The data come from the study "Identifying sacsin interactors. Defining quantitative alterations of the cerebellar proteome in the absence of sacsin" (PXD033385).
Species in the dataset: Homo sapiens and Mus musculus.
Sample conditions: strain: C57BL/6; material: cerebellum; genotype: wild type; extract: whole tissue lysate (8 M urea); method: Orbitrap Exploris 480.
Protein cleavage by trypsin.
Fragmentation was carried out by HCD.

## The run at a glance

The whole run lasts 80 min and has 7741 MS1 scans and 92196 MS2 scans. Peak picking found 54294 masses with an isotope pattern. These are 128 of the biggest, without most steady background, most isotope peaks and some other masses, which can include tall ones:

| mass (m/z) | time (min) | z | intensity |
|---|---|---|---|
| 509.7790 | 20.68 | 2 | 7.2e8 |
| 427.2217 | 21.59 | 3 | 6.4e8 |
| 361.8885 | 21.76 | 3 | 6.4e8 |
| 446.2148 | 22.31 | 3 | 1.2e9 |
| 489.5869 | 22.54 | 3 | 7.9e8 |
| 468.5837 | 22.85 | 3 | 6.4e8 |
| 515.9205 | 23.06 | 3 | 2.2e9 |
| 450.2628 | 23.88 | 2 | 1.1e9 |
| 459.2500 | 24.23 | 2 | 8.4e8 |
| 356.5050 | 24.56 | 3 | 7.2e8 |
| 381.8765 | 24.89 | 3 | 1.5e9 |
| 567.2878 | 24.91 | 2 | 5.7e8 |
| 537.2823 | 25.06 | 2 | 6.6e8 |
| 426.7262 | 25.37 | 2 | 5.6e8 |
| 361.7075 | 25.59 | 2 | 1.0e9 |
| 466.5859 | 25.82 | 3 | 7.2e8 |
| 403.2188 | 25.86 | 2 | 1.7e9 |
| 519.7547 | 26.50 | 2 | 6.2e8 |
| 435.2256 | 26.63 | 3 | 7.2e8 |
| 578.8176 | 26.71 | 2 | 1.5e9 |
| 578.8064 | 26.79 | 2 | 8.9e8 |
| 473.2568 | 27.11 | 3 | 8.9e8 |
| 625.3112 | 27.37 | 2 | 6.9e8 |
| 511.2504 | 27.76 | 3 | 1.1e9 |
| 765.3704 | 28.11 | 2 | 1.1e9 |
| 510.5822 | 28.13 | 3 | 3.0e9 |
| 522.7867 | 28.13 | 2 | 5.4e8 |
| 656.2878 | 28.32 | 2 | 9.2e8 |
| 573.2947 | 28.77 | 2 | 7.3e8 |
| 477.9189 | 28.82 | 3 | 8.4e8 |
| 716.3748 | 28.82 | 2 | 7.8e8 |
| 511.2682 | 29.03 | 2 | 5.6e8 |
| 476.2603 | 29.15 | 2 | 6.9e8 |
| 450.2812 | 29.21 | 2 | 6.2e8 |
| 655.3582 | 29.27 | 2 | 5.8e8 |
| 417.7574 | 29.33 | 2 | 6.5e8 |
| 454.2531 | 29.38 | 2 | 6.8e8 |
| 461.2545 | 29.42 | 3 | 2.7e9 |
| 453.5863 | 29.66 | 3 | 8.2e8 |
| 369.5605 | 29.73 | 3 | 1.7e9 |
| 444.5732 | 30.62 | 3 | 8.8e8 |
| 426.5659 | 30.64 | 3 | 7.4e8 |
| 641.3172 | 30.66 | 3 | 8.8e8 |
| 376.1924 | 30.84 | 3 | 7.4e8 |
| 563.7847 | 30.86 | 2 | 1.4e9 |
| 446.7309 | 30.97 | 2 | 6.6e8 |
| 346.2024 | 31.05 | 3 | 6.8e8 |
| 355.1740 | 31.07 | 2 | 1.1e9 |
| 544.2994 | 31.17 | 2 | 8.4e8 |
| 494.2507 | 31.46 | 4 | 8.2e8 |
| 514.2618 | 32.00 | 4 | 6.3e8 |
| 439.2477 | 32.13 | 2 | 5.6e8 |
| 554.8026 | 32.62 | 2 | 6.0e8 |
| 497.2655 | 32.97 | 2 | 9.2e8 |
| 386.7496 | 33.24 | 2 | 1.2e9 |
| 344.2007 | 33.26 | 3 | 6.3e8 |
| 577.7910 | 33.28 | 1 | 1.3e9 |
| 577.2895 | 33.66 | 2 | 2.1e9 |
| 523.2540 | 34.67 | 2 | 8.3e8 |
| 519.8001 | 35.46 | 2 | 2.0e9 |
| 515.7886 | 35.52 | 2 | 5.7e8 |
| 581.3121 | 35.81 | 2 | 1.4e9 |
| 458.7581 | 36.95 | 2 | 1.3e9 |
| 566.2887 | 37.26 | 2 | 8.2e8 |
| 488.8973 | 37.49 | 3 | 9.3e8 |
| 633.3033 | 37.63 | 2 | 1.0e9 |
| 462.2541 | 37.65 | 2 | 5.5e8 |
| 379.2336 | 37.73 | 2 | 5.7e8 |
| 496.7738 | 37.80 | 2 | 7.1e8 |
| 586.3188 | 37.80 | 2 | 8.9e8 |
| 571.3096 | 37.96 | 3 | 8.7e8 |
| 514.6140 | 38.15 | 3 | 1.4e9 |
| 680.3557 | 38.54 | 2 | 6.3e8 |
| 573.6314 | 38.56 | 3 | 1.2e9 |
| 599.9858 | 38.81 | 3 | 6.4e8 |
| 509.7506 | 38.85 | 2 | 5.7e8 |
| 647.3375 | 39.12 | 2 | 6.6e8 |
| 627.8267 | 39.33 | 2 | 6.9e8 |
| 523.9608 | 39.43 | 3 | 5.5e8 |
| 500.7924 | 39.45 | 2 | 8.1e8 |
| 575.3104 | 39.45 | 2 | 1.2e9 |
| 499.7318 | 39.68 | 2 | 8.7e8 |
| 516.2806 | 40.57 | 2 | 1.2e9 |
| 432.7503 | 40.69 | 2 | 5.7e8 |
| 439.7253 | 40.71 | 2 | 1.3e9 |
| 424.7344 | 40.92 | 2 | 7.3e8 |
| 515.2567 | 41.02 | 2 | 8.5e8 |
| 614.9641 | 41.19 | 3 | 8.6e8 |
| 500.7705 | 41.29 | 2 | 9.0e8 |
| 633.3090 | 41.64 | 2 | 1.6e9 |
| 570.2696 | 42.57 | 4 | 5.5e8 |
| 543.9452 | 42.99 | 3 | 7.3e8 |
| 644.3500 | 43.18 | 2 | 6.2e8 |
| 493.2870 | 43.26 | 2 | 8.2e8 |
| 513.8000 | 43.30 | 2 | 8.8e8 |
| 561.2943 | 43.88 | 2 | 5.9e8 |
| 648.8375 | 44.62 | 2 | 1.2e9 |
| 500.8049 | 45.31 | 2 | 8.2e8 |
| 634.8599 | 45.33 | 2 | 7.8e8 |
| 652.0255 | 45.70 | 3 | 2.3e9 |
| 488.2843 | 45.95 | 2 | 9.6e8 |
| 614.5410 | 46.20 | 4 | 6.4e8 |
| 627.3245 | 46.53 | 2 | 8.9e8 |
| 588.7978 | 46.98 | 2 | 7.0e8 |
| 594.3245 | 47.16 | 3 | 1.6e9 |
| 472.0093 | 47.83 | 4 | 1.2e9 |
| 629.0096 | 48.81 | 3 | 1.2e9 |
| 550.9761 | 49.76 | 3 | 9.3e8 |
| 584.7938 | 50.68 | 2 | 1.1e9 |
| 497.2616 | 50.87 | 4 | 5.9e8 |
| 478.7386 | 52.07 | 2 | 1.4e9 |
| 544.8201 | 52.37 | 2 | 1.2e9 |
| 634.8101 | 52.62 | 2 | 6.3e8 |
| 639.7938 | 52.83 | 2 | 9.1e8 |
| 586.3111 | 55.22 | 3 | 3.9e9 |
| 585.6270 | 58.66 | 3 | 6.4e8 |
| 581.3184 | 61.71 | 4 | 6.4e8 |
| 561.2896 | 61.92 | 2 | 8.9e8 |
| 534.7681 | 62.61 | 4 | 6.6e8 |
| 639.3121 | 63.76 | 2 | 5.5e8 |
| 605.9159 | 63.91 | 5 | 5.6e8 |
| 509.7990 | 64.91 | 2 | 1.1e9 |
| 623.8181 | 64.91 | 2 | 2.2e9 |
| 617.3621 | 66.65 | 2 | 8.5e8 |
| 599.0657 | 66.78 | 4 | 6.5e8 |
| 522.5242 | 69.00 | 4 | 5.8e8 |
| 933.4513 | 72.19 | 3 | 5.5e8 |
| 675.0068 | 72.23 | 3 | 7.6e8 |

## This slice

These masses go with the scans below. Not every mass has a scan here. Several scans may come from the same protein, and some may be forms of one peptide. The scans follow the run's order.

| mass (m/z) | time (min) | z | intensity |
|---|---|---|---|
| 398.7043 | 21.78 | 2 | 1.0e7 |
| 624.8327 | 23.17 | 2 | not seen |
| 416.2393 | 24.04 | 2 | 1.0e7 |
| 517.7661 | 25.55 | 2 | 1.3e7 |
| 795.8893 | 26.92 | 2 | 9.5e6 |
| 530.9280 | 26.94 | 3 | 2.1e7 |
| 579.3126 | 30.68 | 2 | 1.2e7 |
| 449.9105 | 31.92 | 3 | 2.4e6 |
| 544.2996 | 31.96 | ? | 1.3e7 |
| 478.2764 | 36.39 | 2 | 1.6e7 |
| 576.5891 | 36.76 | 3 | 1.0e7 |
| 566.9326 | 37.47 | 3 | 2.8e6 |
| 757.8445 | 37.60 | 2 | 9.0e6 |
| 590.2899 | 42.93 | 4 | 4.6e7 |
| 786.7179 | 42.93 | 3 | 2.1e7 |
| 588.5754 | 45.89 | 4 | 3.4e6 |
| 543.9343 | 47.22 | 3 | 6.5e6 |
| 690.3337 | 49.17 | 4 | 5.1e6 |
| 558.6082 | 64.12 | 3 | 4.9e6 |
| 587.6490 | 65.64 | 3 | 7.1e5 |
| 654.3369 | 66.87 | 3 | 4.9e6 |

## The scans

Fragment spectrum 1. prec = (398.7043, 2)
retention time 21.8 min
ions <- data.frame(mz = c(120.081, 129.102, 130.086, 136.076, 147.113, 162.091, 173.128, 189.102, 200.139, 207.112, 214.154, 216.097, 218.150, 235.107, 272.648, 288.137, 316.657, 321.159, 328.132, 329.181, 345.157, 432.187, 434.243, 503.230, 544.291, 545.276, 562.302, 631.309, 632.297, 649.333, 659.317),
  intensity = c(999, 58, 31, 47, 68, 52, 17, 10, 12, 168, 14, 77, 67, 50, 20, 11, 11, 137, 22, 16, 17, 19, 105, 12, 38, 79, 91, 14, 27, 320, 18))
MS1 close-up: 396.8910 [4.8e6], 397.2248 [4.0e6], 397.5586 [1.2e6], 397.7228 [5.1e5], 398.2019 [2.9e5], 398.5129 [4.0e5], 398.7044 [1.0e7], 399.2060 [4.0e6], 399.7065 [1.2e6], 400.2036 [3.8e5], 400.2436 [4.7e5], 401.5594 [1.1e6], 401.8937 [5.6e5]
Fragment assignments: 147.11 -> y1+ | 218.15 -> y2+ | 321.16 -> y3+ | 434.24 -> y4+ | 562.30 -> y5+ | 649.33 -> y6+ | 235.11 -> b2+ | 129.10 -> y1-H2O+ | 130.09 -> y1-NH3+ | 200.14 -> y2-H2O+ | 545.28 -> y5-NH3+ | 316.66 -> y6-NH3++ | 345.16 -> b3-H2O+ | 207.11 -> a2+ | 216.10 -> SQ internal | 288.14 -> ICA internal | 329.18 -> SQI internal | 432.19 -> SQIC internal | 120.08 -> imm F
Ranking:
1. FSQICAK	high, 99%
From: ATP synthase F(1) complex subunit epsilon, mitochondrial (Atp5f1e, P56382)

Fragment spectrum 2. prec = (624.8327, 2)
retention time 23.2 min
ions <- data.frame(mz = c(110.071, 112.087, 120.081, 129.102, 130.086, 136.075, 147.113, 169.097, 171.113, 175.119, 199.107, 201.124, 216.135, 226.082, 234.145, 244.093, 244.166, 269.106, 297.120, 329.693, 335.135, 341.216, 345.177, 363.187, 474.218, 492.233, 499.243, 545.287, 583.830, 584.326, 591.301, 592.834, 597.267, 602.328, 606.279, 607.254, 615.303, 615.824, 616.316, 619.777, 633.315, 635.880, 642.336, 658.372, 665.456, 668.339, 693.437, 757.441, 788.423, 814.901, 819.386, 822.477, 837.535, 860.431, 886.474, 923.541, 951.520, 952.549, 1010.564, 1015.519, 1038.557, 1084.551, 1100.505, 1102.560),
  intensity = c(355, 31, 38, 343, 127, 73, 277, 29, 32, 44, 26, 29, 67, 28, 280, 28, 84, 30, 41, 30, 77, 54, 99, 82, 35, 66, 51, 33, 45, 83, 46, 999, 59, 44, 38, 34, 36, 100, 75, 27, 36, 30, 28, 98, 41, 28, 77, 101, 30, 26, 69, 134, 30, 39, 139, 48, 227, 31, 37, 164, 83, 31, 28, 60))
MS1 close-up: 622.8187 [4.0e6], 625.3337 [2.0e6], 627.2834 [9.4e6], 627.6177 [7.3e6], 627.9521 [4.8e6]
Fragment assignments: 147.11 -> y1+ | 234.15 -> y2+ | 363.19 -> y3+ | 492.23 -> y4+ | 591.30 -> y5+ | 545.29 -> b4+ | 658.37 -> b5+ | 329.69 -> b5++ | 757.44 -> b6+ | 886.47 -> b7+ | 1015.52 -> b8+ | 1102.56 -> b9+ | 129.10 -> y1-H2O+ | 130.09 -> y1-NH3+ | 216.14 -> y2-H2O+ | 345.18 -> y3-H2O+ | 474.22 -> y4-H2O+ | 693.44 -> b6-CH4SO+ | 1038.56 -> b9-CH4SO+ | 1084.55 -> b9-H2O+ | 592.83 -> p-CH4SO++ | 615.82 -> p-H2O++ | 616.32 -> p-NH3++ | 112.09 -> imm R-NH3
Ranking:
1. RM(ox)LQLVEESK	high, 99%
From: Synaptosomal-associated protein 25 (Snap25, P60879)

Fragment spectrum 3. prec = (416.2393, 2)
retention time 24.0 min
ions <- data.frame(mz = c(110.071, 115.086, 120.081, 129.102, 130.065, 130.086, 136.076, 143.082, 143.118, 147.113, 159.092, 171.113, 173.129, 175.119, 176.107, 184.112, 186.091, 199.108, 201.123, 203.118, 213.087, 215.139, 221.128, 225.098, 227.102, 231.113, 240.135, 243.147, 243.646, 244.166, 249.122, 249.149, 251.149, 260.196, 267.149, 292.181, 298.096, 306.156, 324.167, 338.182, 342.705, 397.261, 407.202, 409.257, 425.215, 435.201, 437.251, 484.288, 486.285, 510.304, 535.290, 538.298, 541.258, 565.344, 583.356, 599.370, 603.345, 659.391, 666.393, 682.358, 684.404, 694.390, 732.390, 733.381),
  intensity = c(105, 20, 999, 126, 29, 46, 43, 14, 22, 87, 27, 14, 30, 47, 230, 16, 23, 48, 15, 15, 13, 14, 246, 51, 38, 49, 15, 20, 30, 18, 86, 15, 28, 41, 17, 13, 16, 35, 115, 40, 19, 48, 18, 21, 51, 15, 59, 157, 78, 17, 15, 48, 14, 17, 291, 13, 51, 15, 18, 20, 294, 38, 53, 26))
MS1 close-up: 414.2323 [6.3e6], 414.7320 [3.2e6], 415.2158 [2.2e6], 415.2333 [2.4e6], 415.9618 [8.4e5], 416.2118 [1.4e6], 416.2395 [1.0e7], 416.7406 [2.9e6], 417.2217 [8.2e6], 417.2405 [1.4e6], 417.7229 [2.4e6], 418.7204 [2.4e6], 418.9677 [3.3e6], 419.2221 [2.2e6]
Fragment assignments: 147.11 -> y1+ | 260.20 -> y2+ | 484.29 -> y4+ | 583.36 -> y5+ | 292.18 -> y5++ | 684.40 -> y6+ | 342.71 -> y6++ | 249.12 -> b2+ | 129.10 -> y1-H2O+ | 130.09 -> y1-NH3+ | 565.34 -> y5-H2O+ | 666.39 -> y6-H2O+ | 231.11 -> b2-H2O+ | 221.13 -> a2+ | 173.13 -> TV-CO internal | 201.12 -> TV internal | 225.10 -> SH internal | 251.15 -> HI internal | 306.16 -> VSH-H2O internal | 324.17 -> VSH internal | 338.18 -> SHI internal | 425.22 -> TVSH internal | 437.25 -> VSHI internal | 110.07 -> imm H | 120.08 -> imm F
Ranking:
1. FTVSHIK	fairly high, 90%
2. FTVSHLK	very low, 5%
I/L variants: identical fragment masses.
From: Synaptic vesicle glycoprotein 2B (Sv2b, Q8BG39) (or a close relative)

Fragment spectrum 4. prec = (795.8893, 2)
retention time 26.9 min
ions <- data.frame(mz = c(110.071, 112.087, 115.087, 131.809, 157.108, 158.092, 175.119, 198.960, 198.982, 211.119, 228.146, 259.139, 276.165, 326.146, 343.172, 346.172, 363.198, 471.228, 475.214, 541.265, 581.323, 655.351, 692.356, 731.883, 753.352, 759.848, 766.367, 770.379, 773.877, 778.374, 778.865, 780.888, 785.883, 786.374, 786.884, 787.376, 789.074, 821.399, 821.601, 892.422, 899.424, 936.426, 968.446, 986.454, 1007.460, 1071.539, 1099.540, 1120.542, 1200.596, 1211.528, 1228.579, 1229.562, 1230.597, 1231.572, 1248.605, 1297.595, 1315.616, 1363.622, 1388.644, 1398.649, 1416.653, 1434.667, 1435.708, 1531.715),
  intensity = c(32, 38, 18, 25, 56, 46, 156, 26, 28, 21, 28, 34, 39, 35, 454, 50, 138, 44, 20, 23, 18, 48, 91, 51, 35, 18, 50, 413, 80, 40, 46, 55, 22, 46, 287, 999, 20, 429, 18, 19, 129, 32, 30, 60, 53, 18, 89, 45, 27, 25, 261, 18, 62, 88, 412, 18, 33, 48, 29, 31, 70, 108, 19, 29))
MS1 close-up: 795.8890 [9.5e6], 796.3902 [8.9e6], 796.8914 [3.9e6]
Fragment assignments: 175.12 -> y1+ | 276.17 -> y2+ | 363.20 -> y3+ | 692.36 -> y6+ | 821.40 -> y7+ | 936.43 -> y8+ | 1007.46 -> y9+ | 1120.54 -> y10+ | 1248.61 -> y11+ | 1363.62 -> y12+ | 1434.67 -> y13+ | 228.15 -> b2+ | 343.17 -> b3+ | 471.23 -> b4+ | 655.35 -> b6+ | 770.38 -> b7+ | 899.42 -> b8+ | 986.45 -> b9+ | 1099.54 -> b10+ | 1228.58 -> b11+ | 1315.62 -> b12+ | 1416.65 -> b13+ | 157.11 -> y1-H2O+ | 158.09 -> y1-NH3+ | 259.14 -> y2-NH3+ | 346.17 -> y3-NH3+ | 475.21 -> y4-NH3+ | 1230.60 -> y11-H2O+ | 1231.57 -> y11-NH3+ | 211.12 -> b2-NH3+ | 326.15 -> b3-NH3+ | 753.35 -> b7-NH3+ | 968.45 -> b9-H2O+ | 541.27 -> b10-H2O++ | 1297.60 -> b12-H2O+ | 1398.65 -> b13-H2O+ | 1071.54 -> a10+ | 786.88 -> p-H2O++ | 787.38 -> p-NH3++ | 112.09 -> imm R-NH3
Ranking:
1. RADQLADESLESTR	high, 99%
From: Synaptosomal-associated protein 25 (Snap25, P60879)

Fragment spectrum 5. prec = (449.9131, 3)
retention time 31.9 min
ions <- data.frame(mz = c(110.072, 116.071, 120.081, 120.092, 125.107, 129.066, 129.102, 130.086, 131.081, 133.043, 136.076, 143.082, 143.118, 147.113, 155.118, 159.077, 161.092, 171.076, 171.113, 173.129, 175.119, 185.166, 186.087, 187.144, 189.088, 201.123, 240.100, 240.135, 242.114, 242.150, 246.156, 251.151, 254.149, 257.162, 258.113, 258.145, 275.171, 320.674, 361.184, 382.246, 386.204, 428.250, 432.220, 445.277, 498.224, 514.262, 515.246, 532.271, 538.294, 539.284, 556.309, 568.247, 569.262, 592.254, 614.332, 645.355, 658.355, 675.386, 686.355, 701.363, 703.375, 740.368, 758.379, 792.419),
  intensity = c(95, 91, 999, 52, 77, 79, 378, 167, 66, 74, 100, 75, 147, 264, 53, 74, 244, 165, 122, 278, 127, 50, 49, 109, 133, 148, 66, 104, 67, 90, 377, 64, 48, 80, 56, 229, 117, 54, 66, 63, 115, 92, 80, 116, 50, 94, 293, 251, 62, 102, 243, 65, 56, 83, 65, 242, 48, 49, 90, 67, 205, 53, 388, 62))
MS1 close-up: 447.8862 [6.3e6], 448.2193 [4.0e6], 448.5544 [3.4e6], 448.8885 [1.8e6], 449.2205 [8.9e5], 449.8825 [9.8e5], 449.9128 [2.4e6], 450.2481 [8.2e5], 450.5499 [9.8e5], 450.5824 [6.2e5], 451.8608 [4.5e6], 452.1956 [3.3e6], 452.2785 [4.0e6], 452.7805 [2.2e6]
Fragment assignments: 147.11 -> y1+ | 275.17 -> y2+ | 532.27 -> y4+ | 645.36 -> y5+ | 792.42 -> y6+ | 428.25 -> b4+ | 556.31 -> b5+ | 703.38 -> b6+ | 129.10 -> y1-H2O+ | 130.09 -> y1-NH3+ | 257.16 -> y2-H2O+ | 258.15 -> y2-NH3+ | 386.20 -> y3-H2O+ | 514.26 -> y4-H2O+ | 515.25 -> y4-NH3+ | 538.29 -> b5-H2O+ | 539.28 -> b5-NH3+ | 686.36 -> b6-NH3+ | 675.39 -> a6+ | 242.15 -> LQ internal | 120.08 -> imm F
Ranking:
1. KLADQFLQEQK	high, 99%
From: Protein GOLM2 (Golm2, Q6P2L7)

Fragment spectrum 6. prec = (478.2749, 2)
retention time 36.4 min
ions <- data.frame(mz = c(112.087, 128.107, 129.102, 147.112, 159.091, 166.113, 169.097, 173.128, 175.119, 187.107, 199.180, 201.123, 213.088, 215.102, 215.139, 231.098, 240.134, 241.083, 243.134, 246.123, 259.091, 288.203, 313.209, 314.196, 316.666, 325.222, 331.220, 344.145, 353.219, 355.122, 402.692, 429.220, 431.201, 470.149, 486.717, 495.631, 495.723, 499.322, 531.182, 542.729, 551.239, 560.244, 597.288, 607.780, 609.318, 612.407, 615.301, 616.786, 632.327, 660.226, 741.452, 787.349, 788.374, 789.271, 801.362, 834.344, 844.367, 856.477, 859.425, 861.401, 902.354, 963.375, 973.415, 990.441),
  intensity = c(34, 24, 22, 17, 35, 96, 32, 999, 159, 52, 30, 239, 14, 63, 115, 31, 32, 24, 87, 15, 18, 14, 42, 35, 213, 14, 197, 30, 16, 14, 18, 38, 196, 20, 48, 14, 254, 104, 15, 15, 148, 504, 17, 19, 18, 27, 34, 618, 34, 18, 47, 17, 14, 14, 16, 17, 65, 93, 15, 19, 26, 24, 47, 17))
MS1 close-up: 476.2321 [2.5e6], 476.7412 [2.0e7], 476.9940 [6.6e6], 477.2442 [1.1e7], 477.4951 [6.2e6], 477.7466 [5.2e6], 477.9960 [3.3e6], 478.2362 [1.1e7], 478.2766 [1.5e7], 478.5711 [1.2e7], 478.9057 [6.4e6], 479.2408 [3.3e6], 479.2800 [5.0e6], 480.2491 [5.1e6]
Fragment assignments: 147.11 -> y1+ | 499.32 -> y5+ | 612.41 -> y6+ | 741.45 -> y7+ | 856.48 -> y8+ | 215.10 -> b2+ | 344.15 -> b3+ | 129.10 -> y1-H2O+ | 187.11 -> a2+
Ranking:
1. VDELPAALK	fairly high, 90%
From: Protein GOLM2 (Golm2, Q6P2L7)

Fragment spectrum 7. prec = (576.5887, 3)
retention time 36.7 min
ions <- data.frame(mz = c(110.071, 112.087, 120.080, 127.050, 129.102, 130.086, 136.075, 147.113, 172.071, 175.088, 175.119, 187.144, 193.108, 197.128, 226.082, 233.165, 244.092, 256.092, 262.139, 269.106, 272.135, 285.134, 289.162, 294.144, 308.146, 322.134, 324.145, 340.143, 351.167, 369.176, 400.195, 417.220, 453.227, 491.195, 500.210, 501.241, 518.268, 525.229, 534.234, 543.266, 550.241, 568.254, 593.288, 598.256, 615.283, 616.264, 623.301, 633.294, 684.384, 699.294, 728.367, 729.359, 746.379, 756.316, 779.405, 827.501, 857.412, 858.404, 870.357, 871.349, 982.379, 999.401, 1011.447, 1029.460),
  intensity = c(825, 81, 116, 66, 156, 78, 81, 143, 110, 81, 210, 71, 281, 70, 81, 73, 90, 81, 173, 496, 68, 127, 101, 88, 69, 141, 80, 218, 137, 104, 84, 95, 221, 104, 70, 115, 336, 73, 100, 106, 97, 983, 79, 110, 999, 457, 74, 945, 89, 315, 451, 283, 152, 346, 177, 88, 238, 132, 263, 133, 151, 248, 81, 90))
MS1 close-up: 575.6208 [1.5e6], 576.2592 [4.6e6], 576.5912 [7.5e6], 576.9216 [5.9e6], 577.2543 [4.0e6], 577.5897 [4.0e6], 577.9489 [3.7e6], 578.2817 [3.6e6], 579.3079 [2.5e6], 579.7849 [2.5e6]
Fragment assignments: -
Ranking: unassigned

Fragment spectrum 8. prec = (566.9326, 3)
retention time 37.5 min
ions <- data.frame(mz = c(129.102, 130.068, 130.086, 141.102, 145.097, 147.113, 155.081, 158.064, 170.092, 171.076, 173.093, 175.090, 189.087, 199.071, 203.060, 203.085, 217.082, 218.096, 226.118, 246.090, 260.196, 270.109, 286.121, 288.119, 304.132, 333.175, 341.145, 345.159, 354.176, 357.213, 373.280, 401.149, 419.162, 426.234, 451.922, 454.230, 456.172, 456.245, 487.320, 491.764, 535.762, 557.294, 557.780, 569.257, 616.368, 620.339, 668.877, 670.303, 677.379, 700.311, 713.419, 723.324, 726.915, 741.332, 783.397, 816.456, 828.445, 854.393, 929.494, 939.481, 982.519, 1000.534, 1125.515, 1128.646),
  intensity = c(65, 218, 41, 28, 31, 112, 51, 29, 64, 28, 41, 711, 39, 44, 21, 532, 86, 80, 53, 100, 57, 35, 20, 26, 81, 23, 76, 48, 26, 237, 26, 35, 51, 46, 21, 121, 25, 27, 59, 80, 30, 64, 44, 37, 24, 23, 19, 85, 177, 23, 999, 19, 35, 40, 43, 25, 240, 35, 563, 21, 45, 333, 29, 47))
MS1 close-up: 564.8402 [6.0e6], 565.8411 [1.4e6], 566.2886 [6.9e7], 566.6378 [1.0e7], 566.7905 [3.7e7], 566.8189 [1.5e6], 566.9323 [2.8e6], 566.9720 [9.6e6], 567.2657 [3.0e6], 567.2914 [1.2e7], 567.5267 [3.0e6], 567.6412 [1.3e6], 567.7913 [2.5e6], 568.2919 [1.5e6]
Fragment assignments: -
Ranking: unknown
Several fragments fit a peptide of similar m/z: MATDPENIIK/2 at m/z 566.29, with 147.11 -> y1+ | 203.09 -> b2+ | 260.20 -> y2+ | 304.13 -> b3+ | 373.28 -> y3+ | 419.16 -> b4+ | 487.32 -> y4+ | 616.37 -> y5+ | 713.42 -> y6+ | 828.45 -> y7+ | 929.49 -> y8+ | 1000.53 -> y9+

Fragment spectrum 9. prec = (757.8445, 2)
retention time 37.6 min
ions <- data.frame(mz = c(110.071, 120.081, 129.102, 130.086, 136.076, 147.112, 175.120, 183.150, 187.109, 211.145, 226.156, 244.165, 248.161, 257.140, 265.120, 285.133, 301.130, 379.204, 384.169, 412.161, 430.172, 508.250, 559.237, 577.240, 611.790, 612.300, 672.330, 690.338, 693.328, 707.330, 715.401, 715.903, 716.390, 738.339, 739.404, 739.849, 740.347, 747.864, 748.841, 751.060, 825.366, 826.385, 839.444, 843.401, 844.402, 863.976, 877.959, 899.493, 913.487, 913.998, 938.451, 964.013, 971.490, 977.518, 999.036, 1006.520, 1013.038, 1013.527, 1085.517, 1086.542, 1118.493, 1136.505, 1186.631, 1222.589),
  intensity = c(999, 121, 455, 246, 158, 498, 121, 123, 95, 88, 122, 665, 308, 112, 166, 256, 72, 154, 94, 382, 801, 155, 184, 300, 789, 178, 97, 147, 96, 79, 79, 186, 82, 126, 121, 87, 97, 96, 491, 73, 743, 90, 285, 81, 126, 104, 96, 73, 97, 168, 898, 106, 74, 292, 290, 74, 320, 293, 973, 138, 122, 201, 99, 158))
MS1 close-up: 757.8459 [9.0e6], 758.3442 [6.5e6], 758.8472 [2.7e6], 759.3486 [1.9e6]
Fragment assignments: 147.11 -> y1+ | 248.16 -> y2+ | 379.20 -> y3+ | 508.25 -> y4+ | 738.34 -> y6+ | 825.37 -> y7+ | 938.45 -> y8+ | 1085.52 -> y9+ | 1222.59 -> y10+ | 611.79 -> y10++ | 693.33 -> y11++ | 430.17 -> b3+ | 577.24 -> b4+ | 690.34 -> b5+ | 1136.51 -> b9+ | 129.10 -> y1-H2O+ | 130.09 -> y1-NH3+ | 412.16 -> b3-H2O+ | 559.24 -> b4-H2O+ | 1118.49 -> b9-H2O+ | 265.12 -> a2+ | 748.84 -> p-H2O++ | 257.14 -> HF-CO internal | 285.13 -> HF internal | 301.13 -> YH internal | 110.07 -> imm H | 120.08 -> imm F | 136.08 -> imm Y
Ranking:
1. EYHFISTEEMTK	high, 99%
From: 55 kDa erythrocyte membrane protein (Mpp1, P70290)

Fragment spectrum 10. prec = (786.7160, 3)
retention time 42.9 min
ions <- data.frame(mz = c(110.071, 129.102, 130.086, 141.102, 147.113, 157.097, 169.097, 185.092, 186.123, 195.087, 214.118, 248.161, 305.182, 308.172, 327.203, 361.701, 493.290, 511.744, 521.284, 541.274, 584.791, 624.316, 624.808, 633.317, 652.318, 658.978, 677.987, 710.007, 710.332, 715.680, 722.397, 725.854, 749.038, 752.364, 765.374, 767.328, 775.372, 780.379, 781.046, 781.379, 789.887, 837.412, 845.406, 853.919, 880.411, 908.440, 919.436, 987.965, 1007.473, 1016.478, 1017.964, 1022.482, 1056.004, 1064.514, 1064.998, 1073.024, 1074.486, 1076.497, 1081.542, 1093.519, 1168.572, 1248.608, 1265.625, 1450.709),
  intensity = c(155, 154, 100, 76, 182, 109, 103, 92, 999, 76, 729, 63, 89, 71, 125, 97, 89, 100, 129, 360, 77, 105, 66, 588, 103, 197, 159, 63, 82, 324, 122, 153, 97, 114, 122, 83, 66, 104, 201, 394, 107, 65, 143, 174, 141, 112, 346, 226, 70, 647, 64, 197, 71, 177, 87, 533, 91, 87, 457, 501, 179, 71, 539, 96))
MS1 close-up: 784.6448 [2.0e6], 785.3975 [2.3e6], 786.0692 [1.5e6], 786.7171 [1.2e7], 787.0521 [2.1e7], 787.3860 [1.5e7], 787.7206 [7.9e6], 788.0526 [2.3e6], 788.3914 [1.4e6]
Fragment assignments: 147.11 -> y1+ | 248.16 -> y2+ | 305.18 -> y3+ | 722.40 -> y6+ | 361.70 -> y6++ | 837.41 -> y7+ | 1081.54 -> y9+ | 541.27 -> y9++ | 1168.57 -> y10+ | 584.79 -> y10++ | 1265.63 -> y11+ | 633.32 -> y11++ | 1450.71 -> y14+ | 725.85 -> y14++ | 789.89 -> y15++ | 853.92 -> y16++ | 919.44 -> y17++ | 987.97 -> y18++ | 1016.48 -> y19++ | 677.99 -> y19+++ | 1073.02 -> y20++ | 715.68 -> y20+++ | 214.12 -> b2+ | 327.20 -> b3+ | 521.28 -> b5+ | 652.32 -> b6+ | 780.38 -> b7+ | 908.44 -> b8+ | 1022.48 -> b10+ | 511.74 -> b10++ | 1093.52 -> b11+ | 1056.00 -> b20++ | 129.10 -> y1-H2O+ | 130.09 -> y1-NH3+ | 1064.51 -> y9-NH3+ | 1248.61 -> y11-NH3+ | 624.32 -> y11-H2O++ | 624.81 -> y11-NH3++ | 781.38 -> y15-NH3++ | 845.41 -> y16-NH3++ | 1007.47 -> y19-H2O++ | 1076.50 -> b11-NH3+ | 752.36 -> b15-H2O++ | 186.12 -> a2+ | 493.29 -> a5+ | 781.05 -> p-NH3+++ | 141.10 -> AP-CO internal | 157.10 -> PS-CO internal | 169.10 -> AP internal | 185.09 -> PS internal | 195.09 -> GH internal | 308.17 -> LGH internal | 110.07 -> imm H
Ranking:
1. NVLGHMQQGGAPSPFDRNFGTK	high, 99%
From: ATP-dependent 6-phosphofructokinase, platelet type (Pfkp, Q9WUA3)

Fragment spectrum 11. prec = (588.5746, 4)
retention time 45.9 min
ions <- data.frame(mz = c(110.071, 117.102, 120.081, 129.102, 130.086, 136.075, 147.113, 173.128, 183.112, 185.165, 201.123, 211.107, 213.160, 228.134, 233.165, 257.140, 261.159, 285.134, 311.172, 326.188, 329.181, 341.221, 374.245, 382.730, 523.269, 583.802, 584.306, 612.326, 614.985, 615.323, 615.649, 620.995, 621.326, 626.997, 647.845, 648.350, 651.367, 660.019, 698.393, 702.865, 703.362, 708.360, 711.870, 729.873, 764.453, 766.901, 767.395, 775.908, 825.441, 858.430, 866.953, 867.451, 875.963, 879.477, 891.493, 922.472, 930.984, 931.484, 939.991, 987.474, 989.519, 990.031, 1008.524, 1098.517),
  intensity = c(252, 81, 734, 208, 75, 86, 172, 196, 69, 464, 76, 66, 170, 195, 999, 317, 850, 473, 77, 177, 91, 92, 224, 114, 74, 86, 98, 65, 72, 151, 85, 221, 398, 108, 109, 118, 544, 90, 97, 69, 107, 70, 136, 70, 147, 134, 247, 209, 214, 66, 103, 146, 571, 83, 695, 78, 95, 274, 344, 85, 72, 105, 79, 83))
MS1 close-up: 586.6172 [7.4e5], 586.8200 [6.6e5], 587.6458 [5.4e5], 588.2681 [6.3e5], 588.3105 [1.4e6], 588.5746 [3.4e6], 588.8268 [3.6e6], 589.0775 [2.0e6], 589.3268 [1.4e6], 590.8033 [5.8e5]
Fragment assignments: 147.11 -> y1+ | 651.37 -> y6+ | 326.19 -> y6++ | 764.45 -> y7+ | 382.73 -> y7++ | 879.48 -> y8+ | 1008.52 -> y9+ | 612.33 -> y11++ | 647.85 -> y12++ | 711.87 -> y13++ | 775.91 -> y14++ | 825.44 -> y15++ | 875.96 -> y16++ | 584.31 -> y16+++ | 939.99 -> y17++ | 627.00 -> y17+++ | 989.52 -> y18++ | 660.02 -> y18+++ | 261.16 -> b2+ | 374.25 -> b3+ | 129.10 -> y1-H2O+ | 130.09 -> y1-NH3+ | 702.87 -> y13-H2O++ | 703.36 -> y13-NH3++ | 766.90 -> y14-H2O++ | 767.40 -> y14-NH3++ | 866.95 -> y16-H2O++ | 867.45 -> y16-NH3++ | 930.98 -> y17-H2O++ | 931.48 -> y17-NH3++ | 233.17 -> a2+ | 173.13 -> TV-CO internal | 183.11 -> TV-H2O internal | 185.17 -> LV-CO internal | 201.12 -> TV internal | 213.16 -> LV internal | 228.13 -> VQ internal | 311.17 -> VQT-H2O internal | 329.18 -> VQT internal | 341.22 -> LVQ internal | 110.07 -> imm H | 120.08 -> imm F | 648.35 -> y12++ isotope
Ranking:
1. LFLVQTVQQASKEDIPGRGHK	high, 99%
From: Latexin (Lxn, P70202)

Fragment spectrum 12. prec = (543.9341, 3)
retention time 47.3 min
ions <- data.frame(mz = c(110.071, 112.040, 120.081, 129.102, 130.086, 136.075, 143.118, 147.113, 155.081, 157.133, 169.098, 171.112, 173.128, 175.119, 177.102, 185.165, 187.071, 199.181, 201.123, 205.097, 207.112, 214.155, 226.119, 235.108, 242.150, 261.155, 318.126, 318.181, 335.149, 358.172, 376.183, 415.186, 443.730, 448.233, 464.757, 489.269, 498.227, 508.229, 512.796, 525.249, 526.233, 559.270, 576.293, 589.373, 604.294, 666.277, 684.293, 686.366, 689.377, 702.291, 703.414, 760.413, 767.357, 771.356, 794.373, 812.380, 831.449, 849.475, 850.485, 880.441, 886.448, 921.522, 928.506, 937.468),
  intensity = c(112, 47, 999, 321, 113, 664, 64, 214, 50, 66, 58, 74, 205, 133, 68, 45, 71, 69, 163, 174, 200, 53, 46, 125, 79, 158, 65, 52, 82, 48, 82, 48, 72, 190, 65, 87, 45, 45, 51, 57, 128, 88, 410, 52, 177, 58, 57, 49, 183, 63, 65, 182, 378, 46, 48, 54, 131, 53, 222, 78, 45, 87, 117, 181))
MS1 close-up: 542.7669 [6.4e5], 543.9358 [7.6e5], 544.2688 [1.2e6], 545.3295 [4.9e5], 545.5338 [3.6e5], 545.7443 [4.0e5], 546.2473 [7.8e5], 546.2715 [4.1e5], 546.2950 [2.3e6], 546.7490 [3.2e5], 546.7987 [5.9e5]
Fragment assignments: 175.12 -> y1+ | 335.15 -> y2+ | 448.23 -> y3+ | 576.29 -> y4+ | 689.38 -> y5+ | 760.41 -> y6+ | 831.45 -> y7+ | 928.51 -> y8+ | 464.76 -> y8++ | 187.07 -> b2+ | 702.29 -> b7+ | 318.13 -> y2-NH3+ | 559.27 -> y4-NH3+
Ranking:
1. (ac)-SGPTTDTPAAIQIC(cam)R	high, 99%
From: Isoform A of Cytosolic acyl coenzyme A thioester hydrolase (Acot7, Q91V12-2) (or a close relative)
Probably co-isolated: FGIYDIDNK/2 at m/z 542.77, with 147.11 -> y1+ | 205.10 -> b2+ | 261.16 -> y2+ | 318.18 -> b3+ | 376.18 -> y3+ | 489.27 -> y4+ | 604.29 -> y5+ | 767.36 -> y6+ | 880.44 -> y7+ | 937.47 -> y8+

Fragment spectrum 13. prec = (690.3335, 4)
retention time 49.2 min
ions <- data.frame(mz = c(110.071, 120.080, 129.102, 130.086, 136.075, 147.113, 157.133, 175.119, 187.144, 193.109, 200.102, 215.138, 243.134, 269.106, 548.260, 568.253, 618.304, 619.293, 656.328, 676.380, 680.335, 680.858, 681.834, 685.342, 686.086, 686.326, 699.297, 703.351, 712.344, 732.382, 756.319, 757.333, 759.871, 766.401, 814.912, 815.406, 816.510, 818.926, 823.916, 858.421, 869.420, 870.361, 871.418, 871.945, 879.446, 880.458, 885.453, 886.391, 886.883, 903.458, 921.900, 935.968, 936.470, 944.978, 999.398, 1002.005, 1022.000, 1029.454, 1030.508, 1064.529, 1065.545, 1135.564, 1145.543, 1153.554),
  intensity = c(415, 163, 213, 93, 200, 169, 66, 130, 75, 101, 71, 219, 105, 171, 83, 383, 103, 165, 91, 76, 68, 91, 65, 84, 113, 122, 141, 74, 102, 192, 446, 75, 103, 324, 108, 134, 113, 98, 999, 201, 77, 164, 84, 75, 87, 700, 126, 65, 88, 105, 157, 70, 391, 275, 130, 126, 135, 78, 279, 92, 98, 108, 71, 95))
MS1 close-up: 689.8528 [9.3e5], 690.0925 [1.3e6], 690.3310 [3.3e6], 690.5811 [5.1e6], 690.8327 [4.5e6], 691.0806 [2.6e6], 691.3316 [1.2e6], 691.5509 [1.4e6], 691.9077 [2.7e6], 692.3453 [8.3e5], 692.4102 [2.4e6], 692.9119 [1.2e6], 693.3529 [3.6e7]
Fragment assignments: 147.11 -> y1+ | 676.38 -> y5+ | 766.40 -> y12++ | 823.92 -> y13++ | 880.46 -> y14++ | 944.98 -> y15++ | 1002.01 -> y16++ | 1030.51 -> y17++ | 1153.55 -> y19++ | 269.11 -> b2+ | 568.25 -> b5+ | 699.30 -> b6+ | 756.32 -> b7+ | 870.36 -> b8+ | 999.40 -> b9+ | 871.42 -> b22+++ | 129.10 -> y1-H2O+ | 130.09 -> y1-NH3+ | 814.91 -> y13-H2O++ | 815.41 -> y13-NH3++ | 871.95 -> y14-NH3++ | 935.97 -> y15-H2O++ | 936.47 -> y15-NH3++ | 1022.00 -> y17-NH3++ | 686.09 -> p-NH3++++ | 215.14 -> EI-CO internal | 243.13 -> EI internal | 110.07 -> imm H
Ranking:
1. HMALDMGNEIDTQNRQIDRIMEK	high, 99%
From: Synaptosomal-associated protein 25 (Snap25, P60879)

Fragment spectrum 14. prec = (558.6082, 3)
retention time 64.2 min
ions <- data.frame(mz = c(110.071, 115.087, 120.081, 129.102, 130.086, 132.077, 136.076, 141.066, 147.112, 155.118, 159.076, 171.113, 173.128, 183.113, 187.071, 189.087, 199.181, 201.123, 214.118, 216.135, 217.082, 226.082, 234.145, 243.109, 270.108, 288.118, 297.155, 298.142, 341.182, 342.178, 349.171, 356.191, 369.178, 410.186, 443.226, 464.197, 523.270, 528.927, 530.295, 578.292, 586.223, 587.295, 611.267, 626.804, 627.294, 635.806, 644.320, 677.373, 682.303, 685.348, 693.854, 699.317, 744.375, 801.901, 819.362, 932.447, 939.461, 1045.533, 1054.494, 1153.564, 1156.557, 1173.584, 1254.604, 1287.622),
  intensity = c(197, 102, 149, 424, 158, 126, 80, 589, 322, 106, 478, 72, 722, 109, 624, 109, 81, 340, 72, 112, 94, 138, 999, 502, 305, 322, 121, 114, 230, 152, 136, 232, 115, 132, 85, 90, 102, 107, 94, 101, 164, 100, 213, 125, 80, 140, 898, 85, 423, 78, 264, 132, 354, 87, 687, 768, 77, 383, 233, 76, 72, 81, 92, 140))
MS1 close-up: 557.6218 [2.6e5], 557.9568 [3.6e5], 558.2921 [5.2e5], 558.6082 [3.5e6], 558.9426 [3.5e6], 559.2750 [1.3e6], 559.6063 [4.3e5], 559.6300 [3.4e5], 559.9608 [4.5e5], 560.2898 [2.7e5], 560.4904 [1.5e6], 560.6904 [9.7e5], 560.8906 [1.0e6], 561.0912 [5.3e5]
Fragment assignments: 147.11 -> y1+ | 234.15 -> y2+ | 349.17 -> y3+ | 464.20 -> y4+ | 611.27 -> y5+ | 682.30 -> y6+ | 819.36 -> y7+ | 410.19 -> y7++ | 932.45 -> y8+ | 1045.53 -> y9+ | 523.27 -> y9++ | 1173.58 -> y10+ | 587.30 -> y10++ | 1287.62 -> y11+ | 644.32 -> y11++ | 693.85 -> y12++ | 744.38 -> y13++ | 187.07 -> b2+ | 288.12 -> b3+ | 129.10 -> y1-H2O+ | 130.09 -> y1-NH3+ | 216.14 -> y2-H2O+ | 1156.56 -> y10-NH3+ | 578.29 -> y10-H2O++ | 635.81 -> y11-NH3++ | 685.35 -> y12-NH3++ | 270.11 -> b3-H2O+ | 369.18 -> b4-H2O+ | 159.08 -> a2+ | 173.13 -> TV-CO internal | 183.11 -> TV-H2O internal | 189.09 -> DT-CO internal | 201.12 -> TV internal | 214.12 -> VN internal | 217.08 -> DT internal | 243.11 -> NQ internal | 342.18 -> VNQ internal | 356.19 -> NQI internal | 443.23 -> TVNQ internal | 110.07 -> imm H | 120.08 -> imm F
Ranking:
1. ADTVNQILHAFDDSK	high, 99%
From: Scaffold attachment factor B2 (Safb2, Q80YR5)

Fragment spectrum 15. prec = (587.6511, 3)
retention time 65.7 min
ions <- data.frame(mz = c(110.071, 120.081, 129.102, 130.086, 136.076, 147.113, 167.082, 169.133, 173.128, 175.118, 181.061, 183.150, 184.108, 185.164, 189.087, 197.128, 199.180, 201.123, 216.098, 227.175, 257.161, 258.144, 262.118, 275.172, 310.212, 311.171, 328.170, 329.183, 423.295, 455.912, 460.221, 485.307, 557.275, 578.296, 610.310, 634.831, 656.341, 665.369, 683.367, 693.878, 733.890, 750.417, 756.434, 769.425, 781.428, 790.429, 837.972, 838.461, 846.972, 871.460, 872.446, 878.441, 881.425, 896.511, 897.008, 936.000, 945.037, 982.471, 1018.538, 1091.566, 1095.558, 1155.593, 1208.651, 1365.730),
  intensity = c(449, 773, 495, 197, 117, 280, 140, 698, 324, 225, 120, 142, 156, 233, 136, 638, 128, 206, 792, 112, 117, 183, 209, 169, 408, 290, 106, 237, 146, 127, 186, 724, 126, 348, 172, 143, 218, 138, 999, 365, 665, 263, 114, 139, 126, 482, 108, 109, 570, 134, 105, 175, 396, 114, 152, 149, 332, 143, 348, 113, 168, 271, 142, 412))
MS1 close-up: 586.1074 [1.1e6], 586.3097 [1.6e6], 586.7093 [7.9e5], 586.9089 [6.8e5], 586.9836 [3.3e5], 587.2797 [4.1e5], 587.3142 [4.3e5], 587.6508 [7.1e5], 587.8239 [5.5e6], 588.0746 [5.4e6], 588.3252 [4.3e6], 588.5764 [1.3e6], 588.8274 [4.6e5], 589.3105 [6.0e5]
Fragment assignments: -
Ranking: unknown

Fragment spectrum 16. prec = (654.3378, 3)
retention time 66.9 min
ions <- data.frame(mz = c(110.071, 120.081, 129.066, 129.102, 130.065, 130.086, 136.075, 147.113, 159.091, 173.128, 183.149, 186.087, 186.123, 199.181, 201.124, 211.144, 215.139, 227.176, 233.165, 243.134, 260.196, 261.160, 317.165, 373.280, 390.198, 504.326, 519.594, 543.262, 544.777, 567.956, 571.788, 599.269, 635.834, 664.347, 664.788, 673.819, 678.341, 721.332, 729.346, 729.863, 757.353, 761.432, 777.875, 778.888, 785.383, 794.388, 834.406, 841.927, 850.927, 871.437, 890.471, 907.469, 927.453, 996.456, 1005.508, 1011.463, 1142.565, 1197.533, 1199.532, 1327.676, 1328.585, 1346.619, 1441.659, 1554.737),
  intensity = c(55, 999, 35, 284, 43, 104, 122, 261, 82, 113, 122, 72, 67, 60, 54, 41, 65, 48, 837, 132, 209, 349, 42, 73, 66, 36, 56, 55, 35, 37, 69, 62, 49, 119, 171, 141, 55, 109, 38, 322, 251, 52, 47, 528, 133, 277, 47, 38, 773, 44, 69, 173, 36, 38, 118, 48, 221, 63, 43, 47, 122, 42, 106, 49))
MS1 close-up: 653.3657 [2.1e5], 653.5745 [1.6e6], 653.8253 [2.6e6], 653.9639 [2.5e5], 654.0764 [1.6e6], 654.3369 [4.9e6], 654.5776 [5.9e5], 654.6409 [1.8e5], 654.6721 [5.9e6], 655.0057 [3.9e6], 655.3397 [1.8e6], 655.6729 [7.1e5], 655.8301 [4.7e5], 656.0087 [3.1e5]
Fragment assignments: 147.11 -> y1+ | 260.20 -> y2+ | 373.28 -> y3+ | 504.33 -> y4+ | 761.43 -> y6+ | 890.47 -> y7+ | 1005.51 -> y8+ | 1142.57 -> y9+ | 571.79 -> y9++ | 635.83 -> y10++ | 1327.68 -> y11+ | 664.35 -> y11++ | 729.86 -> y12++ | 794.39 -> y13++ | 850.93 -> y14++ | 907.47 -> y15++ | 261.16 -> b2+ | 729.35 -> b12++ | 129.10 -> y1-H2O+ | 130.09 -> y1-NH3+ | 785.38 -> y13-H2O++ | 841.93 -> y14-H2O++ | 233.17 -> a2+ | 186.12 -> GK internal | 199.18 -> LL-CO internal | 215.14 -> LE-CO internal | 227.18 -> LL internal | 243.13 -> LE internal | 317.17 -> MGK internal | 110.07 -> imm H | 120.08 -> imm F | 159.09 -> imm W
Ranking:
1. FLLEMGKHDEAWMILK	high, 99%
From: Synaptic vesicle glycoprotein 2B (Sv2b, Q8BG39)
Probably co-isolated: VPMNTVDLGQPIEEWRDLQGGEK/4 at m/z 653.57, with 390.20 -> y4+ | 543.26 -> b5+ | 757.35 -> b7+ | 927.45 -> b9+

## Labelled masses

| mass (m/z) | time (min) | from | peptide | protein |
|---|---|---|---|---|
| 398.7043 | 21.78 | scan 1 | FSQICAK | Atp5f1e |
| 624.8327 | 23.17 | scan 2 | RM(ox)LQLVEESK | Snap25 |
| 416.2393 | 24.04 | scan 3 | FTVSHIK | Sv2b (or a close relative) |
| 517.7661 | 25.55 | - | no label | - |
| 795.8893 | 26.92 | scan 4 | RADQLADESLESTR | Snap25 |
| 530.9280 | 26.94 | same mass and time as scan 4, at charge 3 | RADQLADESLESTR | Snap25 |
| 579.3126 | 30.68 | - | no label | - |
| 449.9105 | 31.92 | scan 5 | KLADQFLQEQK | Golm2 |
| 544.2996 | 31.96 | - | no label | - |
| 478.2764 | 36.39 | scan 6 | VDELPAALK | Golm2 |
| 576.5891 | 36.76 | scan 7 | no label | - |
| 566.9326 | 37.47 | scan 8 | no label | - |
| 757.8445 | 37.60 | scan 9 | EYHFISTEEMTK | Mpp1 |
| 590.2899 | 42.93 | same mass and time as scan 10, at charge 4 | NVLGHMQQGGAPSPFDRNFGTK | Pfkp |
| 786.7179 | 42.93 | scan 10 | NVLGHMQQGGAPSPFDRNFGTK | Pfkp |
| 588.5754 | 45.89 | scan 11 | LFLVQTVQQASKEDIPGRGHK | Lxn |
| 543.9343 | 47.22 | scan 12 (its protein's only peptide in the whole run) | (ac)-SGPTTDTPAAIQIC(cam)R | Acot7 (or a close relative) (rests on one peptide) |
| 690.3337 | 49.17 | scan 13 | HMALDMGNEIDTQNRQIDRIMEK | Snap25 |
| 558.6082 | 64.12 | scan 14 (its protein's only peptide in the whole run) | ADTVNQILHAFDDSK | Safb2 (rests on one peptide) |
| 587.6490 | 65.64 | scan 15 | no label | - |
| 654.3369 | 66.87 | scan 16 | FLLEMGKHDEAWMILK | Sv2b |

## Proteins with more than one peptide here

- Scans 2, 4 and 13: 3 peptides of Synaptosomal-associated protein 25 (Snap25, P60879). These scans cover residues 17-40 and 162-184 of its 206 residues.
- Scans 3 and 16: 2 peptides of Synaptic vesicle glycoprotein 2B (Sv2b, Q8BG39). These scans cover residues 303-318 and 335-341 of its 683 residues. 1 of the peptides could also come from a close relative.
- Scans 5 and 6: 2 peptides of Protein GOLM2 (Golm2, Q6P2L7). These scans cover residues 182-192 and 261-269 of its 435 residues.